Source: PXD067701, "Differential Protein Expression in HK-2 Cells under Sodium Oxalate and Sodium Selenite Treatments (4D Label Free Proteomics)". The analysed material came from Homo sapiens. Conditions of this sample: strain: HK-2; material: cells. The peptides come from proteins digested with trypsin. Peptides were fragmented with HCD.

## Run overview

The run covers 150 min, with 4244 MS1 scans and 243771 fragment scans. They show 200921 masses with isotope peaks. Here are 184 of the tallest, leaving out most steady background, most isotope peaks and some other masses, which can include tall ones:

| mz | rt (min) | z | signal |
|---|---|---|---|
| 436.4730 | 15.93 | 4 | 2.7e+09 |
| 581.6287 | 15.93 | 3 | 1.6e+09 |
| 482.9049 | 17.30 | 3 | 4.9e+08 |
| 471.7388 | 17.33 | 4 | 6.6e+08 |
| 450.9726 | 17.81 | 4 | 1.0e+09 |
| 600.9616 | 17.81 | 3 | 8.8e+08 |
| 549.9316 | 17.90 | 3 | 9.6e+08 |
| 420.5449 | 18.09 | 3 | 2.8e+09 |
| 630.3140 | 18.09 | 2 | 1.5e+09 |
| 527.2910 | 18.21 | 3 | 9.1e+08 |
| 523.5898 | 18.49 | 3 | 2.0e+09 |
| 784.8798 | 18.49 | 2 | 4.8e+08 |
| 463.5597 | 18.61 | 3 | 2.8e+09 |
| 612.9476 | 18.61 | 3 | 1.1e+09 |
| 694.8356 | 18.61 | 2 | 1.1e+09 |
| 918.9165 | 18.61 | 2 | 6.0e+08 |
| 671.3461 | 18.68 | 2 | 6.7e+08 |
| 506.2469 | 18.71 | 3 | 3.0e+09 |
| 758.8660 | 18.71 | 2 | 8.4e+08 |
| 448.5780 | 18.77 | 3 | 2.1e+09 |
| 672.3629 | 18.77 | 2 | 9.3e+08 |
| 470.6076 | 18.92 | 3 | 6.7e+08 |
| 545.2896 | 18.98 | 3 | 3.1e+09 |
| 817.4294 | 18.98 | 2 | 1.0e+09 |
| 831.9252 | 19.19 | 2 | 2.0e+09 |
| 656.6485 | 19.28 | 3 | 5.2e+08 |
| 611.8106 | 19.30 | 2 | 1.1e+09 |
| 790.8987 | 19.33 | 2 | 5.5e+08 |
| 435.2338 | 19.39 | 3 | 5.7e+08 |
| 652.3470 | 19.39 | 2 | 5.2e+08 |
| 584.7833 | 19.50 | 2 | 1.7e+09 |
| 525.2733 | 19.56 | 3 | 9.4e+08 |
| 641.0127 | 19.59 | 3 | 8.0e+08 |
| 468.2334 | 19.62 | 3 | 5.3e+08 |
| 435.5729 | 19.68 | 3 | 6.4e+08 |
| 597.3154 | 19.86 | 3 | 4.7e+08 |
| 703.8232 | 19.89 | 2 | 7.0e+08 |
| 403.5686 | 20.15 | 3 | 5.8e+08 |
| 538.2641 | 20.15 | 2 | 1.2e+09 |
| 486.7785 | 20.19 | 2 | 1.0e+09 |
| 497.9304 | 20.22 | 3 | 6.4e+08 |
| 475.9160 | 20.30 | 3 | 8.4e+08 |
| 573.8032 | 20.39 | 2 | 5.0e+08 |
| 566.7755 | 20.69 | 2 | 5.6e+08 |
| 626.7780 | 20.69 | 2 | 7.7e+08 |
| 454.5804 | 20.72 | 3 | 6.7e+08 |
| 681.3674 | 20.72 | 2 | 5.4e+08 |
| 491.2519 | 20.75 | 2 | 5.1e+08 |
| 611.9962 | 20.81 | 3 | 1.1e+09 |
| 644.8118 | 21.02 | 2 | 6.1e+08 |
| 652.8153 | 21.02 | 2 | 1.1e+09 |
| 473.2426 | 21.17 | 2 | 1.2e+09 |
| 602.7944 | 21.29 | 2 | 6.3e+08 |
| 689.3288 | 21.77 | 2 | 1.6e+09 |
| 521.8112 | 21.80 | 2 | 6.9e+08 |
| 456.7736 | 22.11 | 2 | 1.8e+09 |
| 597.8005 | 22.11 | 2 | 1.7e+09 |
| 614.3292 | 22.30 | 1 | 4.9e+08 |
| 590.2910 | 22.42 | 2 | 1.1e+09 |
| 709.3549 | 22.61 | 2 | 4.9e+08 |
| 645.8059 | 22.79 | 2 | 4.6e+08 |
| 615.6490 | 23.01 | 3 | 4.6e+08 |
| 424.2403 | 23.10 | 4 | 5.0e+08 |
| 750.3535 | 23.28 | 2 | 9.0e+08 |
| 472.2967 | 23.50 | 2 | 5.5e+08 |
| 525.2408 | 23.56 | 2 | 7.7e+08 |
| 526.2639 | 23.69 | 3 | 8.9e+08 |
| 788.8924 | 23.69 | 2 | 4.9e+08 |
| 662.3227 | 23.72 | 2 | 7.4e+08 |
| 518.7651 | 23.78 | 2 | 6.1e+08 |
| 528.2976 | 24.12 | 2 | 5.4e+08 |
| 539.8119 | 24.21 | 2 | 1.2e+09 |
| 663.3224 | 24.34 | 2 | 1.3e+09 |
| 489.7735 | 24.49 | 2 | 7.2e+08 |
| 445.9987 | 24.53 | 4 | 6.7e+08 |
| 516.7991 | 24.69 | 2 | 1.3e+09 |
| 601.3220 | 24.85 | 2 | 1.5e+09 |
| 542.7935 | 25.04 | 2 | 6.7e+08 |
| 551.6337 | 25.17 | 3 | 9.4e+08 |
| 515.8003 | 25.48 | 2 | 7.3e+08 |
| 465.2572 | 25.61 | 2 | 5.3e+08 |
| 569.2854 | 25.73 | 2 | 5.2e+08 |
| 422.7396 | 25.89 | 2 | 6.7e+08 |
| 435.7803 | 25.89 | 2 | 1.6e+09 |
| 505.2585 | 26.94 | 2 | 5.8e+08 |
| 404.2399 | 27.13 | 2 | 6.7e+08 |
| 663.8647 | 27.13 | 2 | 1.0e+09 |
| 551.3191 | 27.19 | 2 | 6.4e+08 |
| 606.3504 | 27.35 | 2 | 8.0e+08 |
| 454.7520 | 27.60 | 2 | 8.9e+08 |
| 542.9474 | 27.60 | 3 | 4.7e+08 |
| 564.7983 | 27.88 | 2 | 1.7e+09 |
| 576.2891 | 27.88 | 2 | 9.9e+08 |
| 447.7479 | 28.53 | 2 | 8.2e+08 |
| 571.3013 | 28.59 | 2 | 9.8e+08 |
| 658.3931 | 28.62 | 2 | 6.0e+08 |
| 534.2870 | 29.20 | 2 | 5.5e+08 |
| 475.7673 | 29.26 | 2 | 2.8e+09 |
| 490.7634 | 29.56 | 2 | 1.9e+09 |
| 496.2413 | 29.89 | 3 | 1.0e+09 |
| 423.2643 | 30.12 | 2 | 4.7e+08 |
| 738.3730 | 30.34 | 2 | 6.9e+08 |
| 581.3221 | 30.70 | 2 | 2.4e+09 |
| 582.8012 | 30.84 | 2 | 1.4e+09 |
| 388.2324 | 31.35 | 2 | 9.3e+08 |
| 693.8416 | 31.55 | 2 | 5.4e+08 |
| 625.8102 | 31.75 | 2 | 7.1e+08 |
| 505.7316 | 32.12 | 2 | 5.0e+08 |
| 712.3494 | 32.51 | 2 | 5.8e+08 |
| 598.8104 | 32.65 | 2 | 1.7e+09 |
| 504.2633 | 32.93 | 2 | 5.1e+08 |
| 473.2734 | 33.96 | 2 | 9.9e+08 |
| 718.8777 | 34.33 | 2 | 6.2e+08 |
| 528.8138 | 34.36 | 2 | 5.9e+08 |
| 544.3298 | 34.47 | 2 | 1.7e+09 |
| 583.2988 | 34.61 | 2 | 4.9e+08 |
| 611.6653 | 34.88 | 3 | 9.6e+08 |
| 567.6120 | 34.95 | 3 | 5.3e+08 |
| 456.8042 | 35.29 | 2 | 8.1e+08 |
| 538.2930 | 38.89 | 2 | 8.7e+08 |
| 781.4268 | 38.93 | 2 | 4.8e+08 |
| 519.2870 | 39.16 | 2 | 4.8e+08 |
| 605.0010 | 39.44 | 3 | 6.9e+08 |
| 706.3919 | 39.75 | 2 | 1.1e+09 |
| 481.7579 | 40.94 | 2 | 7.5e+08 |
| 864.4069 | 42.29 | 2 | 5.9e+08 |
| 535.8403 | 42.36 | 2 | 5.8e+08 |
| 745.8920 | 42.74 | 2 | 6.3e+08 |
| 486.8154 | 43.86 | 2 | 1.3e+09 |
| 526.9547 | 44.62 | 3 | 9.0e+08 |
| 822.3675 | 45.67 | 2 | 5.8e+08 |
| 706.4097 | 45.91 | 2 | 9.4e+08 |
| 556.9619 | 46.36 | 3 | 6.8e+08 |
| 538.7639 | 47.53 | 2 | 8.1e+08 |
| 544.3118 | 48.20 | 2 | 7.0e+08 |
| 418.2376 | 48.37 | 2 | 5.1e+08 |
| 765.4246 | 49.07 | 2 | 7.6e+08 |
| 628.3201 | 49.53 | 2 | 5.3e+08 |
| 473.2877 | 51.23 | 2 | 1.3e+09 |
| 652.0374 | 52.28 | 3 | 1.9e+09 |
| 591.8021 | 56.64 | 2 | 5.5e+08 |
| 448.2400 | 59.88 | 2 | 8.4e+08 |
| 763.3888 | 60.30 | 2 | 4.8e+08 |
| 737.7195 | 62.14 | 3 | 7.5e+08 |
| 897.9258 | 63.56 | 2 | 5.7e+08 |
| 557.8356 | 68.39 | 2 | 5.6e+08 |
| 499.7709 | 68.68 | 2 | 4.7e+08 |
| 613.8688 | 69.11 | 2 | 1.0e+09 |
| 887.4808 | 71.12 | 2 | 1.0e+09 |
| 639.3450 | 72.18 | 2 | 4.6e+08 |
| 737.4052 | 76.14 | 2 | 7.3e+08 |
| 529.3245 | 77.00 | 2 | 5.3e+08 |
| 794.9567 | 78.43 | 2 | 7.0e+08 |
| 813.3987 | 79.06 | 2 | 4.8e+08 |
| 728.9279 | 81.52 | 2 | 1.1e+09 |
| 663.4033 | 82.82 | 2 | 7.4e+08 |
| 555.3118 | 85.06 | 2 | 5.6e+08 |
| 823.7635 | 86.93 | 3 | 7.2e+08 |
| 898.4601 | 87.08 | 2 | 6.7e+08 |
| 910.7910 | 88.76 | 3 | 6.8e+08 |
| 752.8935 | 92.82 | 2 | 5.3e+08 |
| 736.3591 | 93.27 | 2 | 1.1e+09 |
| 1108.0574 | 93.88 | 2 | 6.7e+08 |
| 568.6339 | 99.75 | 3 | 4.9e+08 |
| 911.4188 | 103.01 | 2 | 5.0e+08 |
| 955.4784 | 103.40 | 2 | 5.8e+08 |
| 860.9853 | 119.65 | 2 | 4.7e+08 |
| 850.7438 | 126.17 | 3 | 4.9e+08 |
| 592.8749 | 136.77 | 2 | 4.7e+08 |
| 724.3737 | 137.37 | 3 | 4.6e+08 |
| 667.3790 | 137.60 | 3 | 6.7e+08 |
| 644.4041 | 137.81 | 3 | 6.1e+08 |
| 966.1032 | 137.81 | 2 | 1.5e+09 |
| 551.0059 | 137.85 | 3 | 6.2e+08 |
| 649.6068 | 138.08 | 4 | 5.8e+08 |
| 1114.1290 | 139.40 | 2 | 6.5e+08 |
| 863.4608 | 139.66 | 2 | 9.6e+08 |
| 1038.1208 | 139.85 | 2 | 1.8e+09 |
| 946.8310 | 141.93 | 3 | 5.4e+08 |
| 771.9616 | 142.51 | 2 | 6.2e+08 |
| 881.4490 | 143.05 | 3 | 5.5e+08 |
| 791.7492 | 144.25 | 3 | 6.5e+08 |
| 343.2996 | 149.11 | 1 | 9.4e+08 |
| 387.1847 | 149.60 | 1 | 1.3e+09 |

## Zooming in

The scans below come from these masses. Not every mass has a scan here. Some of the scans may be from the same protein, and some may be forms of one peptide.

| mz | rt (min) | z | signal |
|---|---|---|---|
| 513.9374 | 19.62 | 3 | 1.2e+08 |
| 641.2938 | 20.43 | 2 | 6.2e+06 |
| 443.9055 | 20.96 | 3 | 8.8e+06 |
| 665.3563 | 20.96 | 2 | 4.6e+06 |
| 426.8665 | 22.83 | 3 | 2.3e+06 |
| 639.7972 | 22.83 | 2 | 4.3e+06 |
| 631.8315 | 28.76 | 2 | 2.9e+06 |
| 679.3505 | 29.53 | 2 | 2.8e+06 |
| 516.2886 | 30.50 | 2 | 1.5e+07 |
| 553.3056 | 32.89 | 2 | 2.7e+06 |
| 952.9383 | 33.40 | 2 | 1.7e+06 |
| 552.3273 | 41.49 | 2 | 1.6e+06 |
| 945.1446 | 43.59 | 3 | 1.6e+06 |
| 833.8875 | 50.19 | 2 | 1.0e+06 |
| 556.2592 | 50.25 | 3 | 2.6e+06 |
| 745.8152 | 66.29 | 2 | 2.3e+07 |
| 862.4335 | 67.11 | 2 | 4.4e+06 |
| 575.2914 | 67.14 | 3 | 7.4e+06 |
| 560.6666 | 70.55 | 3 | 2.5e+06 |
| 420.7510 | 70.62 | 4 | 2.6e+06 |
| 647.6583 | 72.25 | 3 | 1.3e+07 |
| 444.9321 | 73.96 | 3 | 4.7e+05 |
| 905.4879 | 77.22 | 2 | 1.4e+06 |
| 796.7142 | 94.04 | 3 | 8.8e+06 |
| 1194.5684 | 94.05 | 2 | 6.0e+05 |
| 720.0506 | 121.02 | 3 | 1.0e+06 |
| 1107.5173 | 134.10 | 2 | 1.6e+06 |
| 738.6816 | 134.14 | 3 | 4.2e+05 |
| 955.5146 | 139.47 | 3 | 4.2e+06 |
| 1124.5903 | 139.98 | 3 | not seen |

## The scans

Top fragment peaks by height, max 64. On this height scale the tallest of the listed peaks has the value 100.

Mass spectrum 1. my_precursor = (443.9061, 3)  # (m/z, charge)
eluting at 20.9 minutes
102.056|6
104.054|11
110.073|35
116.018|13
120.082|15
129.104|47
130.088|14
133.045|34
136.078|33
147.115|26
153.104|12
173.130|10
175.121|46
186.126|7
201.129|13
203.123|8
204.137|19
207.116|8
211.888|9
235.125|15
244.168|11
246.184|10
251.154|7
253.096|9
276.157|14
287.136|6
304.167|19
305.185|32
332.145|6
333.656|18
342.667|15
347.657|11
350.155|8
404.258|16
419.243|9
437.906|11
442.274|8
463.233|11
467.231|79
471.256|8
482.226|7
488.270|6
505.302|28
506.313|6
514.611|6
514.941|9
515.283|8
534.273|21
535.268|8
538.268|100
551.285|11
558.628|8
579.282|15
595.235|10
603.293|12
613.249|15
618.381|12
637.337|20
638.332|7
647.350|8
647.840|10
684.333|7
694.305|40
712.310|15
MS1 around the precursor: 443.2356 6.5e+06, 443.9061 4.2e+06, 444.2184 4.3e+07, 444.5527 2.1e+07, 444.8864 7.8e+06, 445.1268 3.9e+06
Peptide matches:
- GGMHETVLTVTGK (firm)
Peak labels: imm E (102.056), imm M (104.054), imm H (110.073), y1-H2O (129.104), y1-NH3 (130.088), y1 (147.115), y2-H2O (186.126), y2 (204.137), y3 (305.185), b7-H2O²⁺ (347.657), y4 (404.258), prec-H2O³⁺ (437.906), internal HETV (467.231), y5-NH3 (488.270), y5 (505.302), b6-H2O (595.235), b6 (613.249), y6 (618.381), b7-H2O (694.305), b7 (712.310)

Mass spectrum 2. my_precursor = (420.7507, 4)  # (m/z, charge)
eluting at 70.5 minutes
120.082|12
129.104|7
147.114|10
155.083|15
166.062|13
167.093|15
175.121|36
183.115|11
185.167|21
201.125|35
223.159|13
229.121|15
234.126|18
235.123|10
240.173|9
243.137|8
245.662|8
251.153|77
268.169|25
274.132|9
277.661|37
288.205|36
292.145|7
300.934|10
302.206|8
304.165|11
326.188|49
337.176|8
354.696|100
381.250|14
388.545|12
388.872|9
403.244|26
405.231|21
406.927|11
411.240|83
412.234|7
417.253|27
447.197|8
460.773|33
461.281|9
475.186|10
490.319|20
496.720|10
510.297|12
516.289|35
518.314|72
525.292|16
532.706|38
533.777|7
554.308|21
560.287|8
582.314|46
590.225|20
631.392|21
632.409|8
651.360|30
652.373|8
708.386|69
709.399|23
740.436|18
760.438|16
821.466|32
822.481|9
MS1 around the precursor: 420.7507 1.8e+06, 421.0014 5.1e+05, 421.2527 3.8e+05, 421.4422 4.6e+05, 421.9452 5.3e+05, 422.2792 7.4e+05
Peptide matches:
- LHPGLLEVLGPHLER (firm)
Peak labels: internal PG (155.083), y1 (175.121), internal EV-CO (201.125), a2 (223.159), internal EV (229.121), internal HP (235.123), internal LE (243.137), b2 (251.153), internal PGL (268.169), y4²⁺ (277.661), internal HPG (292.145), y2 (304.165), y5²⁺ (326.188), y6²⁺ (354.696), internal PGLL (381.250), b4 (405.231), y7²⁺ (411.240), y3 (417.253), y8²⁺ (460.773), a5 (490.319), internal PGLLE (510.297), y9-H2O²⁺ (516.289), b5 (518.314), y9²⁺ (525.292), y4 (554.308), b6 (631.392), y5 (651.360), y6 (708.386), b7 (760.438), y7 (821.466)

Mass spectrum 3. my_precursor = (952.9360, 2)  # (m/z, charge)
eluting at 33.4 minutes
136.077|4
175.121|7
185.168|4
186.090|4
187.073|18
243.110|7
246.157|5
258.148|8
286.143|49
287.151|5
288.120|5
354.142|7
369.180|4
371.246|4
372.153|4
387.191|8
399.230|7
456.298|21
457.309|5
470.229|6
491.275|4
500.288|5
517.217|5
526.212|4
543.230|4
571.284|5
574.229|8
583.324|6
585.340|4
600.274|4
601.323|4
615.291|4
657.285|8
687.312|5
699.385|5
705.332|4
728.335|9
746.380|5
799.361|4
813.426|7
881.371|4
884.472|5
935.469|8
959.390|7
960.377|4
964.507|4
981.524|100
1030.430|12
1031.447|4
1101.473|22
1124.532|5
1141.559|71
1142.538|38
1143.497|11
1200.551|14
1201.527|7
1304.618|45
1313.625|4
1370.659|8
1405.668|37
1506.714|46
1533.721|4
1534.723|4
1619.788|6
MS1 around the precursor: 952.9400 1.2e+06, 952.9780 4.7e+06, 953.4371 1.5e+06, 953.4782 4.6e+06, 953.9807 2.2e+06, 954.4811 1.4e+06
Peptide matches:
- EGGQYGLVAAC(+57.02)AAGGQGHAM (firm)
Peak labels: imm Y (136.077), b2 (187.073), b4-H2O (354.142), b4 (372.153), b5-H2O (517.217), y5-NH3 (526.212), y5 (543.230), b6-H2O (574.229), y6 (600.274), y7 (657.285), b7-H2O (687.312), b7 (705.332), y8 (728.335), y9 (799.361), y10 (959.390), y11 (1030.430), y12 (1101.473), y13 (1200.551), y14 (1313.625), y15 (1370.659), y16 (1533.721), y16 13C (1534.723)

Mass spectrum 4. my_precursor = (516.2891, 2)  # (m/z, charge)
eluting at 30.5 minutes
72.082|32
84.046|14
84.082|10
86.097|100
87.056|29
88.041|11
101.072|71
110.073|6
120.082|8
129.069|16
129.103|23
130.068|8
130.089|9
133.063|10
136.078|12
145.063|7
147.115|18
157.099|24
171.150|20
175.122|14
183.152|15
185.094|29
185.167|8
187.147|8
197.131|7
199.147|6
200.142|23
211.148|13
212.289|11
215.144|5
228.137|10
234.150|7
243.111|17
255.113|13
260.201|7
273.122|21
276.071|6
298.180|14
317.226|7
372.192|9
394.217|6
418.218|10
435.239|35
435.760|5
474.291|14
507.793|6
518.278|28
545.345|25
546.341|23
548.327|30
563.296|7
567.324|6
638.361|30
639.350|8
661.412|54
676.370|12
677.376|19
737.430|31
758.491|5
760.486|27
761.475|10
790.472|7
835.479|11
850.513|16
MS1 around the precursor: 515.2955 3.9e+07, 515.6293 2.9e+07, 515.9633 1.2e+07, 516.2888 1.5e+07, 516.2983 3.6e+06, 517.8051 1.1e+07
Peptide matches: no peptide assigned

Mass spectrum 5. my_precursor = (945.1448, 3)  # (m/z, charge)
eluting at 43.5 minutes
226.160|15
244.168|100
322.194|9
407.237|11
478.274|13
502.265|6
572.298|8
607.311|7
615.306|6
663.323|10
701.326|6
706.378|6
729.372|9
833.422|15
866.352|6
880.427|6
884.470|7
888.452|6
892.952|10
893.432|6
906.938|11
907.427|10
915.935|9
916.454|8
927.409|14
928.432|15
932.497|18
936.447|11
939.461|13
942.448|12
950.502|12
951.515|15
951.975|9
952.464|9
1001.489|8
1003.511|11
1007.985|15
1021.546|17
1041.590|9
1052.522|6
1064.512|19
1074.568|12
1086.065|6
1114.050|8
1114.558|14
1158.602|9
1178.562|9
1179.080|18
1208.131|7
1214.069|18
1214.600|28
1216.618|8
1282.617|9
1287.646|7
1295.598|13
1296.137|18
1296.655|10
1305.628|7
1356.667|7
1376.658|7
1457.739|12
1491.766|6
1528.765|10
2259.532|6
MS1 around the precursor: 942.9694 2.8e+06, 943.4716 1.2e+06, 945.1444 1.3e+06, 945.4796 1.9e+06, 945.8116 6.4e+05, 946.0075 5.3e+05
Peptide matches:
- KEGGQYGLVAAC(+57.02)AAGGQGHAMIVEAYPK (firm)
Peak labels: y2 (244.168), y3 (407.237), y4 (478.274), b10²⁺ (502.265), y5 (607.311), y6 (706.378), y14²⁺ (729.372), b8 (833.422), y17²⁺ (880.427), b19²⁺ (906.938), y18-NH3²⁺ (907.427), y18²⁺ (915.935), b9 (932.497), prec-NH3³⁺ (939.461), b20²⁺ (942.448), y8 (950.502), b10 (1003.511), y9 (1021.546), b22²⁺ (1064.512), b11 (1074.568), b23²⁺ (1114.050), b23²⁺ 13C (1114.558), y10 (1158.602), b24²⁺ (1178.562), b25²⁺ (1214.069), b26²⁺ (1295.598), b13 (1305.628), b14 (1376.658), y14 (1457.739), y15 (1528.765)

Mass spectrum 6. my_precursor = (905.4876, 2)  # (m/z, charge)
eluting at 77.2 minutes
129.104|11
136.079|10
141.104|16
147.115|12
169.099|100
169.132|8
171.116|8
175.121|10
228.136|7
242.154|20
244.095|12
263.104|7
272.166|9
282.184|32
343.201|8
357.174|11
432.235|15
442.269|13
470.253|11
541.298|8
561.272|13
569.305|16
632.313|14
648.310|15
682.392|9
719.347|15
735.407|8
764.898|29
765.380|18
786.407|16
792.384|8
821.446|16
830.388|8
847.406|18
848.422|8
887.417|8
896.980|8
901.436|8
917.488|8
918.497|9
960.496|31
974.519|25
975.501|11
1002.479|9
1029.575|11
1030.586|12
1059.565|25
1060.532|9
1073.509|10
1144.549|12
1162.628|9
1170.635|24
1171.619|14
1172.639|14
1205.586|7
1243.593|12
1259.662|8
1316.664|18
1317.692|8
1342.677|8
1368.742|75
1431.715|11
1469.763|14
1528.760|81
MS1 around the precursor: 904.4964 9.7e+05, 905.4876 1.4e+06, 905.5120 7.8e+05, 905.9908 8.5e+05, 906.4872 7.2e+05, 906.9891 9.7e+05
Peptide matches:
- PALPDGSLVIQASEGPMK (firm)
Peak labels: y1-H2O (129.104), a2 (141.104), y1 (147.115), b2 (169.099), internal IQ (242.154), b3 (282.184), y4 (432.235), y5 (561.272), y6 (648.310), y7 (719.347), y15²⁺ (764.898), y16²⁺ (821.446), y8-NH3 (830.388), y8 (847.406), y17-NH3²⁺ (848.422), prec-NH3²⁺ (896.980), y9 (960.496), y10 (1059.565), b12 (1162.628), y11 (1172.639), y12 (1259.662), y13 (1316.664), y14 (1431.715), y15 (1528.760)

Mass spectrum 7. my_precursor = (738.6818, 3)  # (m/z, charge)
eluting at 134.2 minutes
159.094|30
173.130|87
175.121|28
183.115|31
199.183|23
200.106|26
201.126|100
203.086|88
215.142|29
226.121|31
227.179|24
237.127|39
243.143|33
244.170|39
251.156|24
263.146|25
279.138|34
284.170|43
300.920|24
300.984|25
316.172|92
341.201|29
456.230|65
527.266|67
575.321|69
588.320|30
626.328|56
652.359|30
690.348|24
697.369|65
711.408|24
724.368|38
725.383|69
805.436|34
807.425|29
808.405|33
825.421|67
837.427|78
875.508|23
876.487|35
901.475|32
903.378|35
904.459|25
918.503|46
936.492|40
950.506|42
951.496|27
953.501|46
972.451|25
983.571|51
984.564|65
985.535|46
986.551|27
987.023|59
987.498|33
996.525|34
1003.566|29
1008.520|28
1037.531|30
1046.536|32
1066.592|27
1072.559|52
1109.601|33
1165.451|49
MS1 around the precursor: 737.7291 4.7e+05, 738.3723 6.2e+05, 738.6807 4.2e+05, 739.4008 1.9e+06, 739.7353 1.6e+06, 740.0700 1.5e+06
Peptide matches:
- SPVEMDEDFDVIFDPYAPK (good)
Peak labels: y2 (244.170), y5 (575.321), y6 (690.348), y7 (837.427), y8 (950.506), b10 (1165.451)

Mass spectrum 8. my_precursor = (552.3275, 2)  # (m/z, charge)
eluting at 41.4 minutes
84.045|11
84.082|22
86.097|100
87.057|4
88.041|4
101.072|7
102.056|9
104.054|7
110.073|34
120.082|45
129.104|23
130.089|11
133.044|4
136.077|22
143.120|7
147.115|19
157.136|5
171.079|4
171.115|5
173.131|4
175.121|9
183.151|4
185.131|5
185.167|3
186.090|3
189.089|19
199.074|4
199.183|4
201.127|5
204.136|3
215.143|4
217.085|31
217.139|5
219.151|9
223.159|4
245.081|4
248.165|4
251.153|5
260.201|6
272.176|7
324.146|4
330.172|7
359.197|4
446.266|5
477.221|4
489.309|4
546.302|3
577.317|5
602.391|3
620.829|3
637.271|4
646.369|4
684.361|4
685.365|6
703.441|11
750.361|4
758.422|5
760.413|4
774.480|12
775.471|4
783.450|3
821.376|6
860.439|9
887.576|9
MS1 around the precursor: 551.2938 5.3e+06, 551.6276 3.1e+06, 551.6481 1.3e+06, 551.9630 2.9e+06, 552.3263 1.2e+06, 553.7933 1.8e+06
Peptide matches:
- SELATLIQTK (firm)
Peak labels: imm E-H2O (84.045), imm K-NH3 (84.082), imm L/I (86.097), imm Q (101.072), imm E (102.056), y1-H2O (129.104), y1-NH3 (130.089), y1 (147.115), a2 (189.089), b2-H2O (199.074), b2 (217.085), y2 (248.165), b3 (330.172), y3-NH3 (359.197), y4 (489.309), y5 (602.391), y6 (703.441), y7 (774.480), y8 (887.576)

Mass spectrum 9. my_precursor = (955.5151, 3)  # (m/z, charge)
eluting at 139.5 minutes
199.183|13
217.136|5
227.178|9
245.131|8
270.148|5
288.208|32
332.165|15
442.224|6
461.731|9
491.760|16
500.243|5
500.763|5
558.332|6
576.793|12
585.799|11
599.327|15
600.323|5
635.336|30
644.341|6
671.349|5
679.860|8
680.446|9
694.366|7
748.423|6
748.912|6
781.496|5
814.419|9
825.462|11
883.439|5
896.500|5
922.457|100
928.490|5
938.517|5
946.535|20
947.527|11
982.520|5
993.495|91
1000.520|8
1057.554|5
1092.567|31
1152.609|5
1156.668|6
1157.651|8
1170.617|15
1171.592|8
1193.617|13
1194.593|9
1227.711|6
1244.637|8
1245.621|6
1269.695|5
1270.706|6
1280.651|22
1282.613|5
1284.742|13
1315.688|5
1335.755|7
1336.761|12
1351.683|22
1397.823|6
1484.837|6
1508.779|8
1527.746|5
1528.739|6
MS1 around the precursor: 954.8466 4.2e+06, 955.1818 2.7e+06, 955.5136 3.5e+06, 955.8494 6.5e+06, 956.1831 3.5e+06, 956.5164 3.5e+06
Peptide matches:
- LIPFSPAVNTSVSTVASTVAPMYAGDLR (good)
Peak labels: a2 (199.183), internal PF-CO (217.136), b2 (227.178), internal PF (245.131), y2 (288.208), internal PFS (332.165), y8²⁺ (461.731), b5 (558.332), internal PFSPAV (599.327), y6 (694.366), y8 (922.457), y9 (993.495), y10 (1092.567), y11 (1193.617), y12 (1280.651), y13 (1351.683)

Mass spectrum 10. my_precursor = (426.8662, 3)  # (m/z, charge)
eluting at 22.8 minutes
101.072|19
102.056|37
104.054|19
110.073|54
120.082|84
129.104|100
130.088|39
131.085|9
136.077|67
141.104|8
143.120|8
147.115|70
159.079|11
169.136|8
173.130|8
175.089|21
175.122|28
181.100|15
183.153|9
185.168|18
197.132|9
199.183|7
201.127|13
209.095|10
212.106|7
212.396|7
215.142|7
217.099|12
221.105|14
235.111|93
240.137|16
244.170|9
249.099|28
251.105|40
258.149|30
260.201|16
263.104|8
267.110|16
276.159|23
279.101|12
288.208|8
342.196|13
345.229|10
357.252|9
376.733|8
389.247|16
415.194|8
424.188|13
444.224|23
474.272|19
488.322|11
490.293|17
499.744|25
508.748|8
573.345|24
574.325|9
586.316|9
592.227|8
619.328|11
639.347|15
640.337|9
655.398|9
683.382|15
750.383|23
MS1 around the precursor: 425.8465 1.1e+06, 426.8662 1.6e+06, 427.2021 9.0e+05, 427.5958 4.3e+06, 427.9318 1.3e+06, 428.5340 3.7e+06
Peptide matches:
- DFEHMETIEK (firm)
Peak labels: imm E (102.056), imm M (104.054), imm H (110.073), imm F (120.082), y1-H2O (129.104), y1-NH3 (130.088), y1 (147.115), a2 (235.111), y2-H2O (258.149), b2 (263.104), y2 (276.159), y3 (389.247), y7²⁺ (444.224), y4 (490.293), y8-H2O²⁺ (499.744), y8²⁺ (508.748), y5 (619.328), y6 (750.383)

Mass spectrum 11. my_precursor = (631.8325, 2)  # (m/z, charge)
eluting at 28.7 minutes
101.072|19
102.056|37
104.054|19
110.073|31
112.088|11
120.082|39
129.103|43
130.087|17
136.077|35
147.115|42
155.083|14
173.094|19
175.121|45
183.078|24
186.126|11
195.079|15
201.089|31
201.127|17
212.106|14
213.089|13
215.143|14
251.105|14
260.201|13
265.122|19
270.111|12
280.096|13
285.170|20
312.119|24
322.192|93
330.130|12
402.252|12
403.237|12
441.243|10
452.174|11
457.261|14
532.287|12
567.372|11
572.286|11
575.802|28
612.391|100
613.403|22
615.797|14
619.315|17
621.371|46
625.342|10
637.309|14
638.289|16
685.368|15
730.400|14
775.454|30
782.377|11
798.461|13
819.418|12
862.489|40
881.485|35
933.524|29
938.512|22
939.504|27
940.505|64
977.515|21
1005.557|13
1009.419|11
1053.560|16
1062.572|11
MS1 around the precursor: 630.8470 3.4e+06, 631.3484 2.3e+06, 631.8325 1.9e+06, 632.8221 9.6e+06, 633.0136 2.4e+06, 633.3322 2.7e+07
Peptide matches:
- EAEASYPILNR (firm)
Peak labels: a1 (102.056), imm R-NH3 (112.088), imm Y (136.077), a2 (173.094), y1 (175.121), b2-H2O (183.078), b2 (201.089), b3-H2O (312.119), b3 (330.130), y3 (402.252), y5 (612.391), y6 (775.454), y7 (862.489), y8 (933.524), y9 (1062.572)

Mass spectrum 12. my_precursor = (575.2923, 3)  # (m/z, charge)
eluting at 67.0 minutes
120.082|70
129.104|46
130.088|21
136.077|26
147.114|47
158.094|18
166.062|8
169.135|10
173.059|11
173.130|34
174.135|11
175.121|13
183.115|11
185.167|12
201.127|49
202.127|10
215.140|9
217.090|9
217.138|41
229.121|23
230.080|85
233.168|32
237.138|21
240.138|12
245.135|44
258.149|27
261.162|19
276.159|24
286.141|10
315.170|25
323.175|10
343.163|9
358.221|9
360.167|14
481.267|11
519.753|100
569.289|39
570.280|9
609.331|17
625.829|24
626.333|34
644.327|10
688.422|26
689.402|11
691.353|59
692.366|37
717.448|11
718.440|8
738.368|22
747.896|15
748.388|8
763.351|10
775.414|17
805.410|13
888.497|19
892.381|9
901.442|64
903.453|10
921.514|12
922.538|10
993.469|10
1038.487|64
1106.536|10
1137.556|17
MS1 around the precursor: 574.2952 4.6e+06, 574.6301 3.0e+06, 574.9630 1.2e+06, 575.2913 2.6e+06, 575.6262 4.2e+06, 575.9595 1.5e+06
Peptide matches:
- GGDLMLVHYEGYLEK (firm)
Peak labels: y1-H2O (129.104), y1-NH3 (130.088), imm Y (136.077), y1 (147.114), internal GD (173.059), internal DL-CO (201.127), internal LM-CO (217.138), internal DL (229.121), b3 (230.080), internal VH (237.138), internal LM (245.135), y2-H2O (258.149), y2 (276.159), internal GDL (286.141), a4 (315.170), b4 (343.163), internal LML (358.221), internal MLVH (481.267), y8²⁺ (519.753), y9²⁺ (569.289), y5 (609.331), y10²⁺ (625.829), y10²⁺ 13C (626.333), y11²⁺ (691.353), y6 (738.368), y12²⁺ (747.896), y13²⁺ (805.410), y7 (901.442), y8 (1038.487), y9 (1137.556)

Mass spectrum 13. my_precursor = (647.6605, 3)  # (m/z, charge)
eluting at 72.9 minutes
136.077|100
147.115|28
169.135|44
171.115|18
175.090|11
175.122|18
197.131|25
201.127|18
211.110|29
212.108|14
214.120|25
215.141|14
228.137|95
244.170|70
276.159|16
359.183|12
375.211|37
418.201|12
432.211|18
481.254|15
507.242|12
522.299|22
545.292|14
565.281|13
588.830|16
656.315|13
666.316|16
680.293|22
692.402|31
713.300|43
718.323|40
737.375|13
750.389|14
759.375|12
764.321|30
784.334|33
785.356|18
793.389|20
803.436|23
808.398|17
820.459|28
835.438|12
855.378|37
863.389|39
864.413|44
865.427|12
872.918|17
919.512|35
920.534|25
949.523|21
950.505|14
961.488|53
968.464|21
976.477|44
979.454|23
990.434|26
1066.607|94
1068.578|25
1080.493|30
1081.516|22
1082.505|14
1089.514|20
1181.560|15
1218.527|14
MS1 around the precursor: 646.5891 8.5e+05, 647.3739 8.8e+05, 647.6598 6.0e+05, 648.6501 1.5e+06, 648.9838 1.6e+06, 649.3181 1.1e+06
Peptide matches:
- PVEGNLLEVAC(+57.02)HC(+57.02)SSLR (fair)
Peak labels: a2 (169.135), y1 (175.122), b2 (197.131), y11²⁺ (666.316), y6 (759.375), y14²⁺ (808.398), b8-NH3 (835.438), y15-NH3²⁺ (864.413), y15²⁺ (872.918), y8 (990.434), y9 (1089.514), y10 (1218.527)

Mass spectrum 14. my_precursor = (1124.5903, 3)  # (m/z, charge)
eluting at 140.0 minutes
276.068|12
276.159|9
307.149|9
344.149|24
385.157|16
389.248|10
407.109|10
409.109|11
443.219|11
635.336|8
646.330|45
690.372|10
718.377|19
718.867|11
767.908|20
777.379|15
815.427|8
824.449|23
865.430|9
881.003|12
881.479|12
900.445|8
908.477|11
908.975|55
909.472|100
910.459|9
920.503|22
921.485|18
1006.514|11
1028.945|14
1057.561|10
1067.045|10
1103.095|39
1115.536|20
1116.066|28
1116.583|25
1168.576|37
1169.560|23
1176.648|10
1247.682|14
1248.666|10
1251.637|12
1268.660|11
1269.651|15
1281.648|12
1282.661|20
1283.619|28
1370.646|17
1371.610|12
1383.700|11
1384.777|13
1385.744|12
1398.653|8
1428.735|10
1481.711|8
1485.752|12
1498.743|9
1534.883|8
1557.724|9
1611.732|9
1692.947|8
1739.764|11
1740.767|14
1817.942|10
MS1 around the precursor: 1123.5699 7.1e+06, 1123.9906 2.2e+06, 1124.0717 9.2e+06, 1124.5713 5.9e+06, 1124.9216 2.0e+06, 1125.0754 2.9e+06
Peptide matches:
- NHELSGLNKEELAVLLLQSDPFFMPEIC(+57.02)K (good)
Peak labels: y2 (307.149), y5 (646.330), b13²⁺ (718.377), b14²⁺ (767.908), y6 (777.379), b15-H2O²⁺ (815.427), b15²⁺ (824.449), b8 (865.430), b16²⁺ (881.003), y15-H2O²⁺ (910.459), y19-H2O²⁺ (1116.583), y9 (1168.576), b11 (1251.637), y10 (1283.619), y11 (1370.646)

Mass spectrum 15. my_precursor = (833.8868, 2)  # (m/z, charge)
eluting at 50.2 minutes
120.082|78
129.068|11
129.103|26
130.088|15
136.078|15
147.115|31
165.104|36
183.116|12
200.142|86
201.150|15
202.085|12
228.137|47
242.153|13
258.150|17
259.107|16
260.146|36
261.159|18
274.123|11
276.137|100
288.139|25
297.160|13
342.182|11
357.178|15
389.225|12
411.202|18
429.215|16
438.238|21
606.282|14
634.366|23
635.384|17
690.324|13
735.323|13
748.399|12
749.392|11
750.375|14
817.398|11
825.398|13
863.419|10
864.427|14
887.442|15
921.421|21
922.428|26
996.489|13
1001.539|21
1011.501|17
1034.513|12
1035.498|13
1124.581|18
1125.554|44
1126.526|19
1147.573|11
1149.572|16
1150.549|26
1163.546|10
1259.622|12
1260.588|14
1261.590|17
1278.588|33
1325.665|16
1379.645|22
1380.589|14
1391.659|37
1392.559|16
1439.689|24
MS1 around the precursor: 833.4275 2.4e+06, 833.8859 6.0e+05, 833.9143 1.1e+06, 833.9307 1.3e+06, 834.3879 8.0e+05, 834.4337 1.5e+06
Peptide matches:
- TWTDFEHMETIEK (firm)
Peak labels: imm F (120.082), y1-H2O (129.103), y1-NH3 (130.088), y1 (147.115), y2-H2O (258.150), a2 (260.146), b2 (288.139), y11²⁺ (690.324), y6 (750.375), y7 (887.442), y9 (1163.546), y10-H2O (1260.588), y10-H2O 13C (1261.590), y10 (1278.588), y11 (1379.645)
Probable second peptide in the scan: FQIQDISVETEDNK/2 at m/z 833.41, with y2 (261.159), b2 (276.137), b3 (389.225), y5 (606.282), y6 (735.323), y9 (1034.513)

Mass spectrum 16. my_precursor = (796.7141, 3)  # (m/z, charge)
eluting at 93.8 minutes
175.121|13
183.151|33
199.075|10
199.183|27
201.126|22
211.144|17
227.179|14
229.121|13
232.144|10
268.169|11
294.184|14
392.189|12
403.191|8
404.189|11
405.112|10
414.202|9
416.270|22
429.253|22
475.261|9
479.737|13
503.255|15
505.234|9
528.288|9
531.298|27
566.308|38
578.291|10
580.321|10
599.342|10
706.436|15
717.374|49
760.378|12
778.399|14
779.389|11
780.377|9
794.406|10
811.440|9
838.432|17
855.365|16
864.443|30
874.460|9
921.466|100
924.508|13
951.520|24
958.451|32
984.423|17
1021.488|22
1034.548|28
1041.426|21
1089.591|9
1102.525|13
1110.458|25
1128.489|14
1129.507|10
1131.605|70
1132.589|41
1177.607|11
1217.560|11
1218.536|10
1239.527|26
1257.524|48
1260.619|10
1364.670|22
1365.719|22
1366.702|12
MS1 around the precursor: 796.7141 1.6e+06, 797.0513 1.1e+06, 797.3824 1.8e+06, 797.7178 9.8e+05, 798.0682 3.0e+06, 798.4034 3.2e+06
Peptide matches:
- VTIHEC(+57.02)DEGSEPLGFWDALGR (firm)
Peak labels: y1 (175.121), internal PL-CO (183.151), b2 (201.126), internal PL (211.144), y2 (232.144), internal PLG (268.169), internal EC(+57.02)D (405.112), y4 (416.270), y5 (531.298), y10²⁺ (566.308), b5 (580.321), y6 (717.374), b7 (855.365), y7 (864.443), y8 (921.466), b8 (984.423), y9 (1034.548), b9 (1041.426), b10-H2O (1110.458), b10 (1128.489), y10 (1131.605), b11-H2O (1239.527), b11 (1257.524), y11 (1260.619)

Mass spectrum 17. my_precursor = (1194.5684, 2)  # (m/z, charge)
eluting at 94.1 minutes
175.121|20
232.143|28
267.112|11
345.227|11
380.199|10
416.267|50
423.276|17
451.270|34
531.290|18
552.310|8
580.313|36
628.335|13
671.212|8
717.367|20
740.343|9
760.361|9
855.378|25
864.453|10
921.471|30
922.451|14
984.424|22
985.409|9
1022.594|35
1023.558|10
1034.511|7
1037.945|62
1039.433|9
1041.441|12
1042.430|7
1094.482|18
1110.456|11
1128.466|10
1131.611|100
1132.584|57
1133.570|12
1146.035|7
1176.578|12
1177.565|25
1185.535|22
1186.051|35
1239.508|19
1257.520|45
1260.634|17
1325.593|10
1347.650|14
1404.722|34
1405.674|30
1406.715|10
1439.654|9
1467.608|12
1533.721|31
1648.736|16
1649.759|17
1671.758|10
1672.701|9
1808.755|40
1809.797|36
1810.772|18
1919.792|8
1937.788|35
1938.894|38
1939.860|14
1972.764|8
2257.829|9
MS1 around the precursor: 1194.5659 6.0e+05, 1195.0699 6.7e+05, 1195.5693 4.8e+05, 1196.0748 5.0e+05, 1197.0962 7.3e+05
The same neutral mass as scan 16, in a different charge state and at about the same time. The peaks in common include that scan's y2, y4, y5, y6, y7, y8, y10 and y11.
Peptide matches:
- VTIHEC(+57.02)DEGSEPLGFWDALGR (firm)
Peak labels: y1 (175.121), y2 (232.143), internal HE (267.112), y3 (345.227), internal IHE (380.199), y4 (416.267), a4 (423.276), b4 (451.270), y5 (531.290), b5 (580.313), y6 (717.367), b6 (740.343), b7 (855.378), y7 (864.453), y8 (921.471), b8 (984.424), y18²⁺ (1037.945), b9 (1041.441), y19²⁺ (1094.482), b10-H2O (1110.456), b10 (1128.466), y10 (1131.611), prec-H2O²⁺ (1185.535), prec-NH3²⁺ (1186.051), b11-H2O (1239.508), b11 (1257.520), y11 (1260.634), y12 (1347.650), y13 (1404.722), y14 (1533.721), y15 (1648.736), b15 (1671.758), y17-H2O (1919.792)

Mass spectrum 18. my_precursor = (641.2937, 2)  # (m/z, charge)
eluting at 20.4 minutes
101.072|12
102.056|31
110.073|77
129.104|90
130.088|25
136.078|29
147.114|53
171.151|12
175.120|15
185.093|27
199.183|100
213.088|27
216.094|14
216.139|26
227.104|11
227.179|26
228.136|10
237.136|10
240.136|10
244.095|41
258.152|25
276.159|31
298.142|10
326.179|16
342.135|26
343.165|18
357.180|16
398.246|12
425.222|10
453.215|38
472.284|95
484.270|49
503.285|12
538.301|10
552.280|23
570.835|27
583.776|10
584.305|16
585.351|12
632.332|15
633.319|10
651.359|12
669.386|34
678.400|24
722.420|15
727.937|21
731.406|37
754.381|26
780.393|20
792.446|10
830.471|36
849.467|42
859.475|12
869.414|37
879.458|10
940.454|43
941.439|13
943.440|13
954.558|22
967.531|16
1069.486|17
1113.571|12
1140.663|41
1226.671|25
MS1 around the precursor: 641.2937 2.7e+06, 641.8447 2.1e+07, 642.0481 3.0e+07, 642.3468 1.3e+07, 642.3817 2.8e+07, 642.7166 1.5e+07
Peptide matches:
- DPEADSEYLSR (firm)
Peak labels: imm E (102.056), imm Y (136.078), y1 (175.120), a2 (185.093), b2 (213.088), b3 (342.135), y4 (538.301), y10²⁺ (583.776), y6 (754.381), y7 (869.414), y8 (940.454), y9 (1069.486)

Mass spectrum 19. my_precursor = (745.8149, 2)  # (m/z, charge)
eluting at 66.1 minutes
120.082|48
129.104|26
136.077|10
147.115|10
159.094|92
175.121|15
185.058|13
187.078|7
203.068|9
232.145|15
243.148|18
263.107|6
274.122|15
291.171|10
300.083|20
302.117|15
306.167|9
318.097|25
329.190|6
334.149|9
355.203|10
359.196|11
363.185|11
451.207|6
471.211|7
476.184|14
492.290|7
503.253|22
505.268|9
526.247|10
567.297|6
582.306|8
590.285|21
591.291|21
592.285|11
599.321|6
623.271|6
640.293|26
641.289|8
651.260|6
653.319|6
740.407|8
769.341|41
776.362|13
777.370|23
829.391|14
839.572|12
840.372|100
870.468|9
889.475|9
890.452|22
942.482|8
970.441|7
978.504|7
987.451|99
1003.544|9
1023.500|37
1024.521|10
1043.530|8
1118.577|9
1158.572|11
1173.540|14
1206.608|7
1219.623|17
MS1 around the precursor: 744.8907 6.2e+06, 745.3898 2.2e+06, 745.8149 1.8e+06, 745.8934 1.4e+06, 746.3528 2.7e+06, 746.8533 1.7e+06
Peptide matches:
- DSDWFAENYMGR (firm)
Peak labels: imm F (120.082), imm Y (136.077), imm W (159.094), y1 (175.121), b2-H2O (185.058), b2 (203.068), y2 (232.145), internal DW-CO (274.122), b3-H2O (300.083), internal DW (302.117), b3 (318.097), y3 (363.185), y4 (526.247), y5-NH3 (623.271), y5 (640.293), b5 (651.260), y6 (769.341), y7 (840.372), y8 (987.451), y9 (1173.540)

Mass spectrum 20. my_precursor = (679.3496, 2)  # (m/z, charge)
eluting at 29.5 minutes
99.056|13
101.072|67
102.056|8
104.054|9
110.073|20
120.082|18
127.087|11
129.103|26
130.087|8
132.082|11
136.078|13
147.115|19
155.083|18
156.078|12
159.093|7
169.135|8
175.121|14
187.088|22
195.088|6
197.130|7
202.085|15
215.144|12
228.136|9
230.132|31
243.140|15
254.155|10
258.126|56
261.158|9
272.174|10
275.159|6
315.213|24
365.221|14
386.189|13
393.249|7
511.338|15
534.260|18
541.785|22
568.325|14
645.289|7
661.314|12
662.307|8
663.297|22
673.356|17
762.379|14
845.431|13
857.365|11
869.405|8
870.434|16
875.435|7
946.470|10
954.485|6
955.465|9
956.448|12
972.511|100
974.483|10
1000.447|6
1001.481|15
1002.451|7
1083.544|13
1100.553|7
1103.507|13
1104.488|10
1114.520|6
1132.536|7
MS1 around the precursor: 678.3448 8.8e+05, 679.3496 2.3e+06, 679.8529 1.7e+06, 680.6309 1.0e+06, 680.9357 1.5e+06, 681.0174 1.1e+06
Peptide matches:
- AWQPLVEGSENK (firm)
Peak labels: imm Q (101.072), imm E (102.056), y1-H2O (129.103), y1-NH3 (130.087), y1 (147.115), imm W (159.093), a2 (230.132), b2 (258.126), y2 (261.158), b3 (386.189), y5 (534.260), y10-H2O²⁺ (541.785), y6-H2O (645.289), y6 (663.297), y7 (762.379), y8 (875.435), y9-H2O (954.485), y9-NH3 (955.465), y9 (972.511), y10-NH3 (1083.544), y10 (1100.553)

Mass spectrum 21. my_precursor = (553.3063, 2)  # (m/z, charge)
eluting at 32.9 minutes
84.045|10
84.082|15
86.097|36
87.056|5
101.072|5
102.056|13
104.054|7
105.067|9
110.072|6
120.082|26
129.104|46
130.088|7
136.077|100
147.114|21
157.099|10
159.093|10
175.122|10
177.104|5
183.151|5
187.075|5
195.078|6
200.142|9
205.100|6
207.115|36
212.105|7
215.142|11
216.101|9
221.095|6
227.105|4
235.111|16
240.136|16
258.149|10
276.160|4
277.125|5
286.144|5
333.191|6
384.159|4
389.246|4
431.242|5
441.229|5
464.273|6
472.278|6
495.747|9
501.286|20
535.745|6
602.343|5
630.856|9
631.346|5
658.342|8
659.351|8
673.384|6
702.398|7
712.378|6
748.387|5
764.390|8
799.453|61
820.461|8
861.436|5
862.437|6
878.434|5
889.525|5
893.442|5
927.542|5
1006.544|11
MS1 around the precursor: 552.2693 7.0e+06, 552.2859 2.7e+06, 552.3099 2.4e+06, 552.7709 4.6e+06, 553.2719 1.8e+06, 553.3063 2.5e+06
Peptide matches:
- VGEFANVIEK (good)
Peak labels: imm E-H2O (84.045), imm K-NH3 (84.082), imm L/I (86.097), imm N (87.056), imm E (102.056), imm F (120.082), a2 (129.104), y1-NH3 (130.088), y1 (147.114), b2 (157.099), a3 (258.149), y2 (276.160), b3 (286.144), y3 (389.246), y5 (602.343), y6 (673.384), y7 (820.461), y9 (1006.544)

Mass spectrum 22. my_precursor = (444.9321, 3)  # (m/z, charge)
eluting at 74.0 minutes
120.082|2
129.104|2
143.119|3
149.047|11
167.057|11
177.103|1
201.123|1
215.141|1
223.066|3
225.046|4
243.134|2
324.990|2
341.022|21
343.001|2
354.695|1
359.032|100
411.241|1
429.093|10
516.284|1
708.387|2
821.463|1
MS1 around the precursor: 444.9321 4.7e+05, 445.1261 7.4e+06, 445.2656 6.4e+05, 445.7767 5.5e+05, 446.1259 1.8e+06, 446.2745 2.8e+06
Peptide matches:
- GLLEVLGPHLER (tentative)
Peak labels: a2 (143.119), y6²⁺ (354.695), y7²⁺ (411.241), y9-H2O²⁺ (516.284), y6 (708.387), y7 (821.463)

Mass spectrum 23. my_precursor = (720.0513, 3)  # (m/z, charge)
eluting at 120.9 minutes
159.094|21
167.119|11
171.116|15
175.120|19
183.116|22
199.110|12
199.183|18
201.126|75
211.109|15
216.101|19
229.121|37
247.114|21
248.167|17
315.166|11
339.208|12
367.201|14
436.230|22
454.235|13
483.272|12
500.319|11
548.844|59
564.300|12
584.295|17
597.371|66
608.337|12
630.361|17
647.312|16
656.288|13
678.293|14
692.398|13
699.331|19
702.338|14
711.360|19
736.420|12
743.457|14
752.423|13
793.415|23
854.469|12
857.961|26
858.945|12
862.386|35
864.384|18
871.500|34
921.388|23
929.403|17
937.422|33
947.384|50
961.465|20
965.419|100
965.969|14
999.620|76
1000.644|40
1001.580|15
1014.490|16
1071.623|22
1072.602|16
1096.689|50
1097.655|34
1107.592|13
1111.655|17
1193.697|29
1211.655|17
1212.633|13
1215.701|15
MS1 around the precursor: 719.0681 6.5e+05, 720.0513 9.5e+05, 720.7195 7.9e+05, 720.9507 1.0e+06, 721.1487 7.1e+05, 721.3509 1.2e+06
Peptide matches: not identified

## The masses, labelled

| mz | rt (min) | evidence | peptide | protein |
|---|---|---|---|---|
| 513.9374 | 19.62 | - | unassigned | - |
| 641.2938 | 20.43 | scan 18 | DPEADSEYLSR | SVIL |
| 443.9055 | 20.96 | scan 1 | GGMHETVLTVTGK | SVIL |
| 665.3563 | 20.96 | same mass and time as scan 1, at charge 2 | GGMHETVLTVTGK | SVIL |
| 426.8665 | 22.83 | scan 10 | DFEHMETIEK | ZC3HAV1 |
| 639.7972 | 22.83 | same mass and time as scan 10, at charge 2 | DFEHMETIEK | ZC3HAV1 |
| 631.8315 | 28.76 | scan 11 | EAEASYPILNR | SVIL |
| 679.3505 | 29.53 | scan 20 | AWQPLVEGSENK | SVIL |
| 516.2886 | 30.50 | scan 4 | unassigned | - |
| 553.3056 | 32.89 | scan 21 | VGEFANVIEK | SVIL |
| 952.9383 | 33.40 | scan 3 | EGGQYGLVAAC(+57.02)AAGGQGHAM | HADHB |
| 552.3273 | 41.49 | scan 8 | SELATLIQTK | SVIL |
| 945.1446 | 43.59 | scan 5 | KEGGQYGLVAAC(+57.02)AAGGQGHAMIVEAYPK | HADHB |
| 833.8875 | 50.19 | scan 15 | TWTDFEHMETIEK | ZC3HAV1 |
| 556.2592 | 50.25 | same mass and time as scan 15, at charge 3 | TWTDFEHMETIEK | ZC3HAV1 |
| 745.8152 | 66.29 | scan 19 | DSDWFAENYMGR | HADHB |
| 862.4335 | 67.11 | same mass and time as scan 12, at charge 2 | GGDLMLVHYEGYLEK | FKBP14 |
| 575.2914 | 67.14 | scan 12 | GGDLMLVHYEGYLEK | FKBP14 |
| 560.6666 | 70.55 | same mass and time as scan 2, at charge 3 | LHPGLLEVLGPHLER | TOR3A |
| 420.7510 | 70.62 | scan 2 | LHPGLLEVLGPHLER | TOR3A |
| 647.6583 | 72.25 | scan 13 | PVEGNLLEVAC(+57.02)HC(+57.02)SSLR (uncertain) | SVIL, if the peptide is right |
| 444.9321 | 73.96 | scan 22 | GLLEVLGPHLER (only a guess) | TOR3A, if the peptide is right |
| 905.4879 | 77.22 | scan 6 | PALPDGSLVIQASEGPMK | TP53BP2 |
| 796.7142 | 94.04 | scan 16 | VTIHEC(+57.02)DEGSEPLGFWDALGR | SVIL |
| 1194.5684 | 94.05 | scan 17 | VTIHEC(+57.02)DEGSEPLGFWDALGR | SVIL |
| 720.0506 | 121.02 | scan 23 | unassigned | - |
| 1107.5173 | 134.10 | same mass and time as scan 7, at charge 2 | SPVEMDEDFDVIFDPYAPK | SVIL |
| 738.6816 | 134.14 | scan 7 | SPVEMDEDFDVIFDPYAPK | SVIL |
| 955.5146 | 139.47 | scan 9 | LIPFSPAVNTSVSTVASTVAPMYAGDLR | SVIL |
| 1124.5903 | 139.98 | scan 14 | NHELSGLNKEELAVLLLQSDPFFMPEIC(+57.02)K | ZC3HAV1 |

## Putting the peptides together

- Scans 1, 7, 8, 9, 11, 16, 17, 18, 20 and 21: 9 peptides of Supervillin (SVIL, O95425). These scans cover residues 125-135, 868-895, 930-941, 971-981, 1282-1294, 1322-1340, 1484-1493, 1497-1506 and 1961-1981 of its 2214 residues. Scan 13 may belong here too.
- Scans 3, 5 and 19: 3 peptides of Trifunctional enzyme subunit beta, mitochondrial (HADHB, P55084). These scans cover residues 394-405 and 447-474 of its 474 residues.
- Scans 10, 14 and 15: 3 peptides of Zinc finger CCCH-type antiviral protein 1 (ZC3HAV1, Q7Z2W4). These scans cover residues 123-151 and 545-557 of its 902 residues.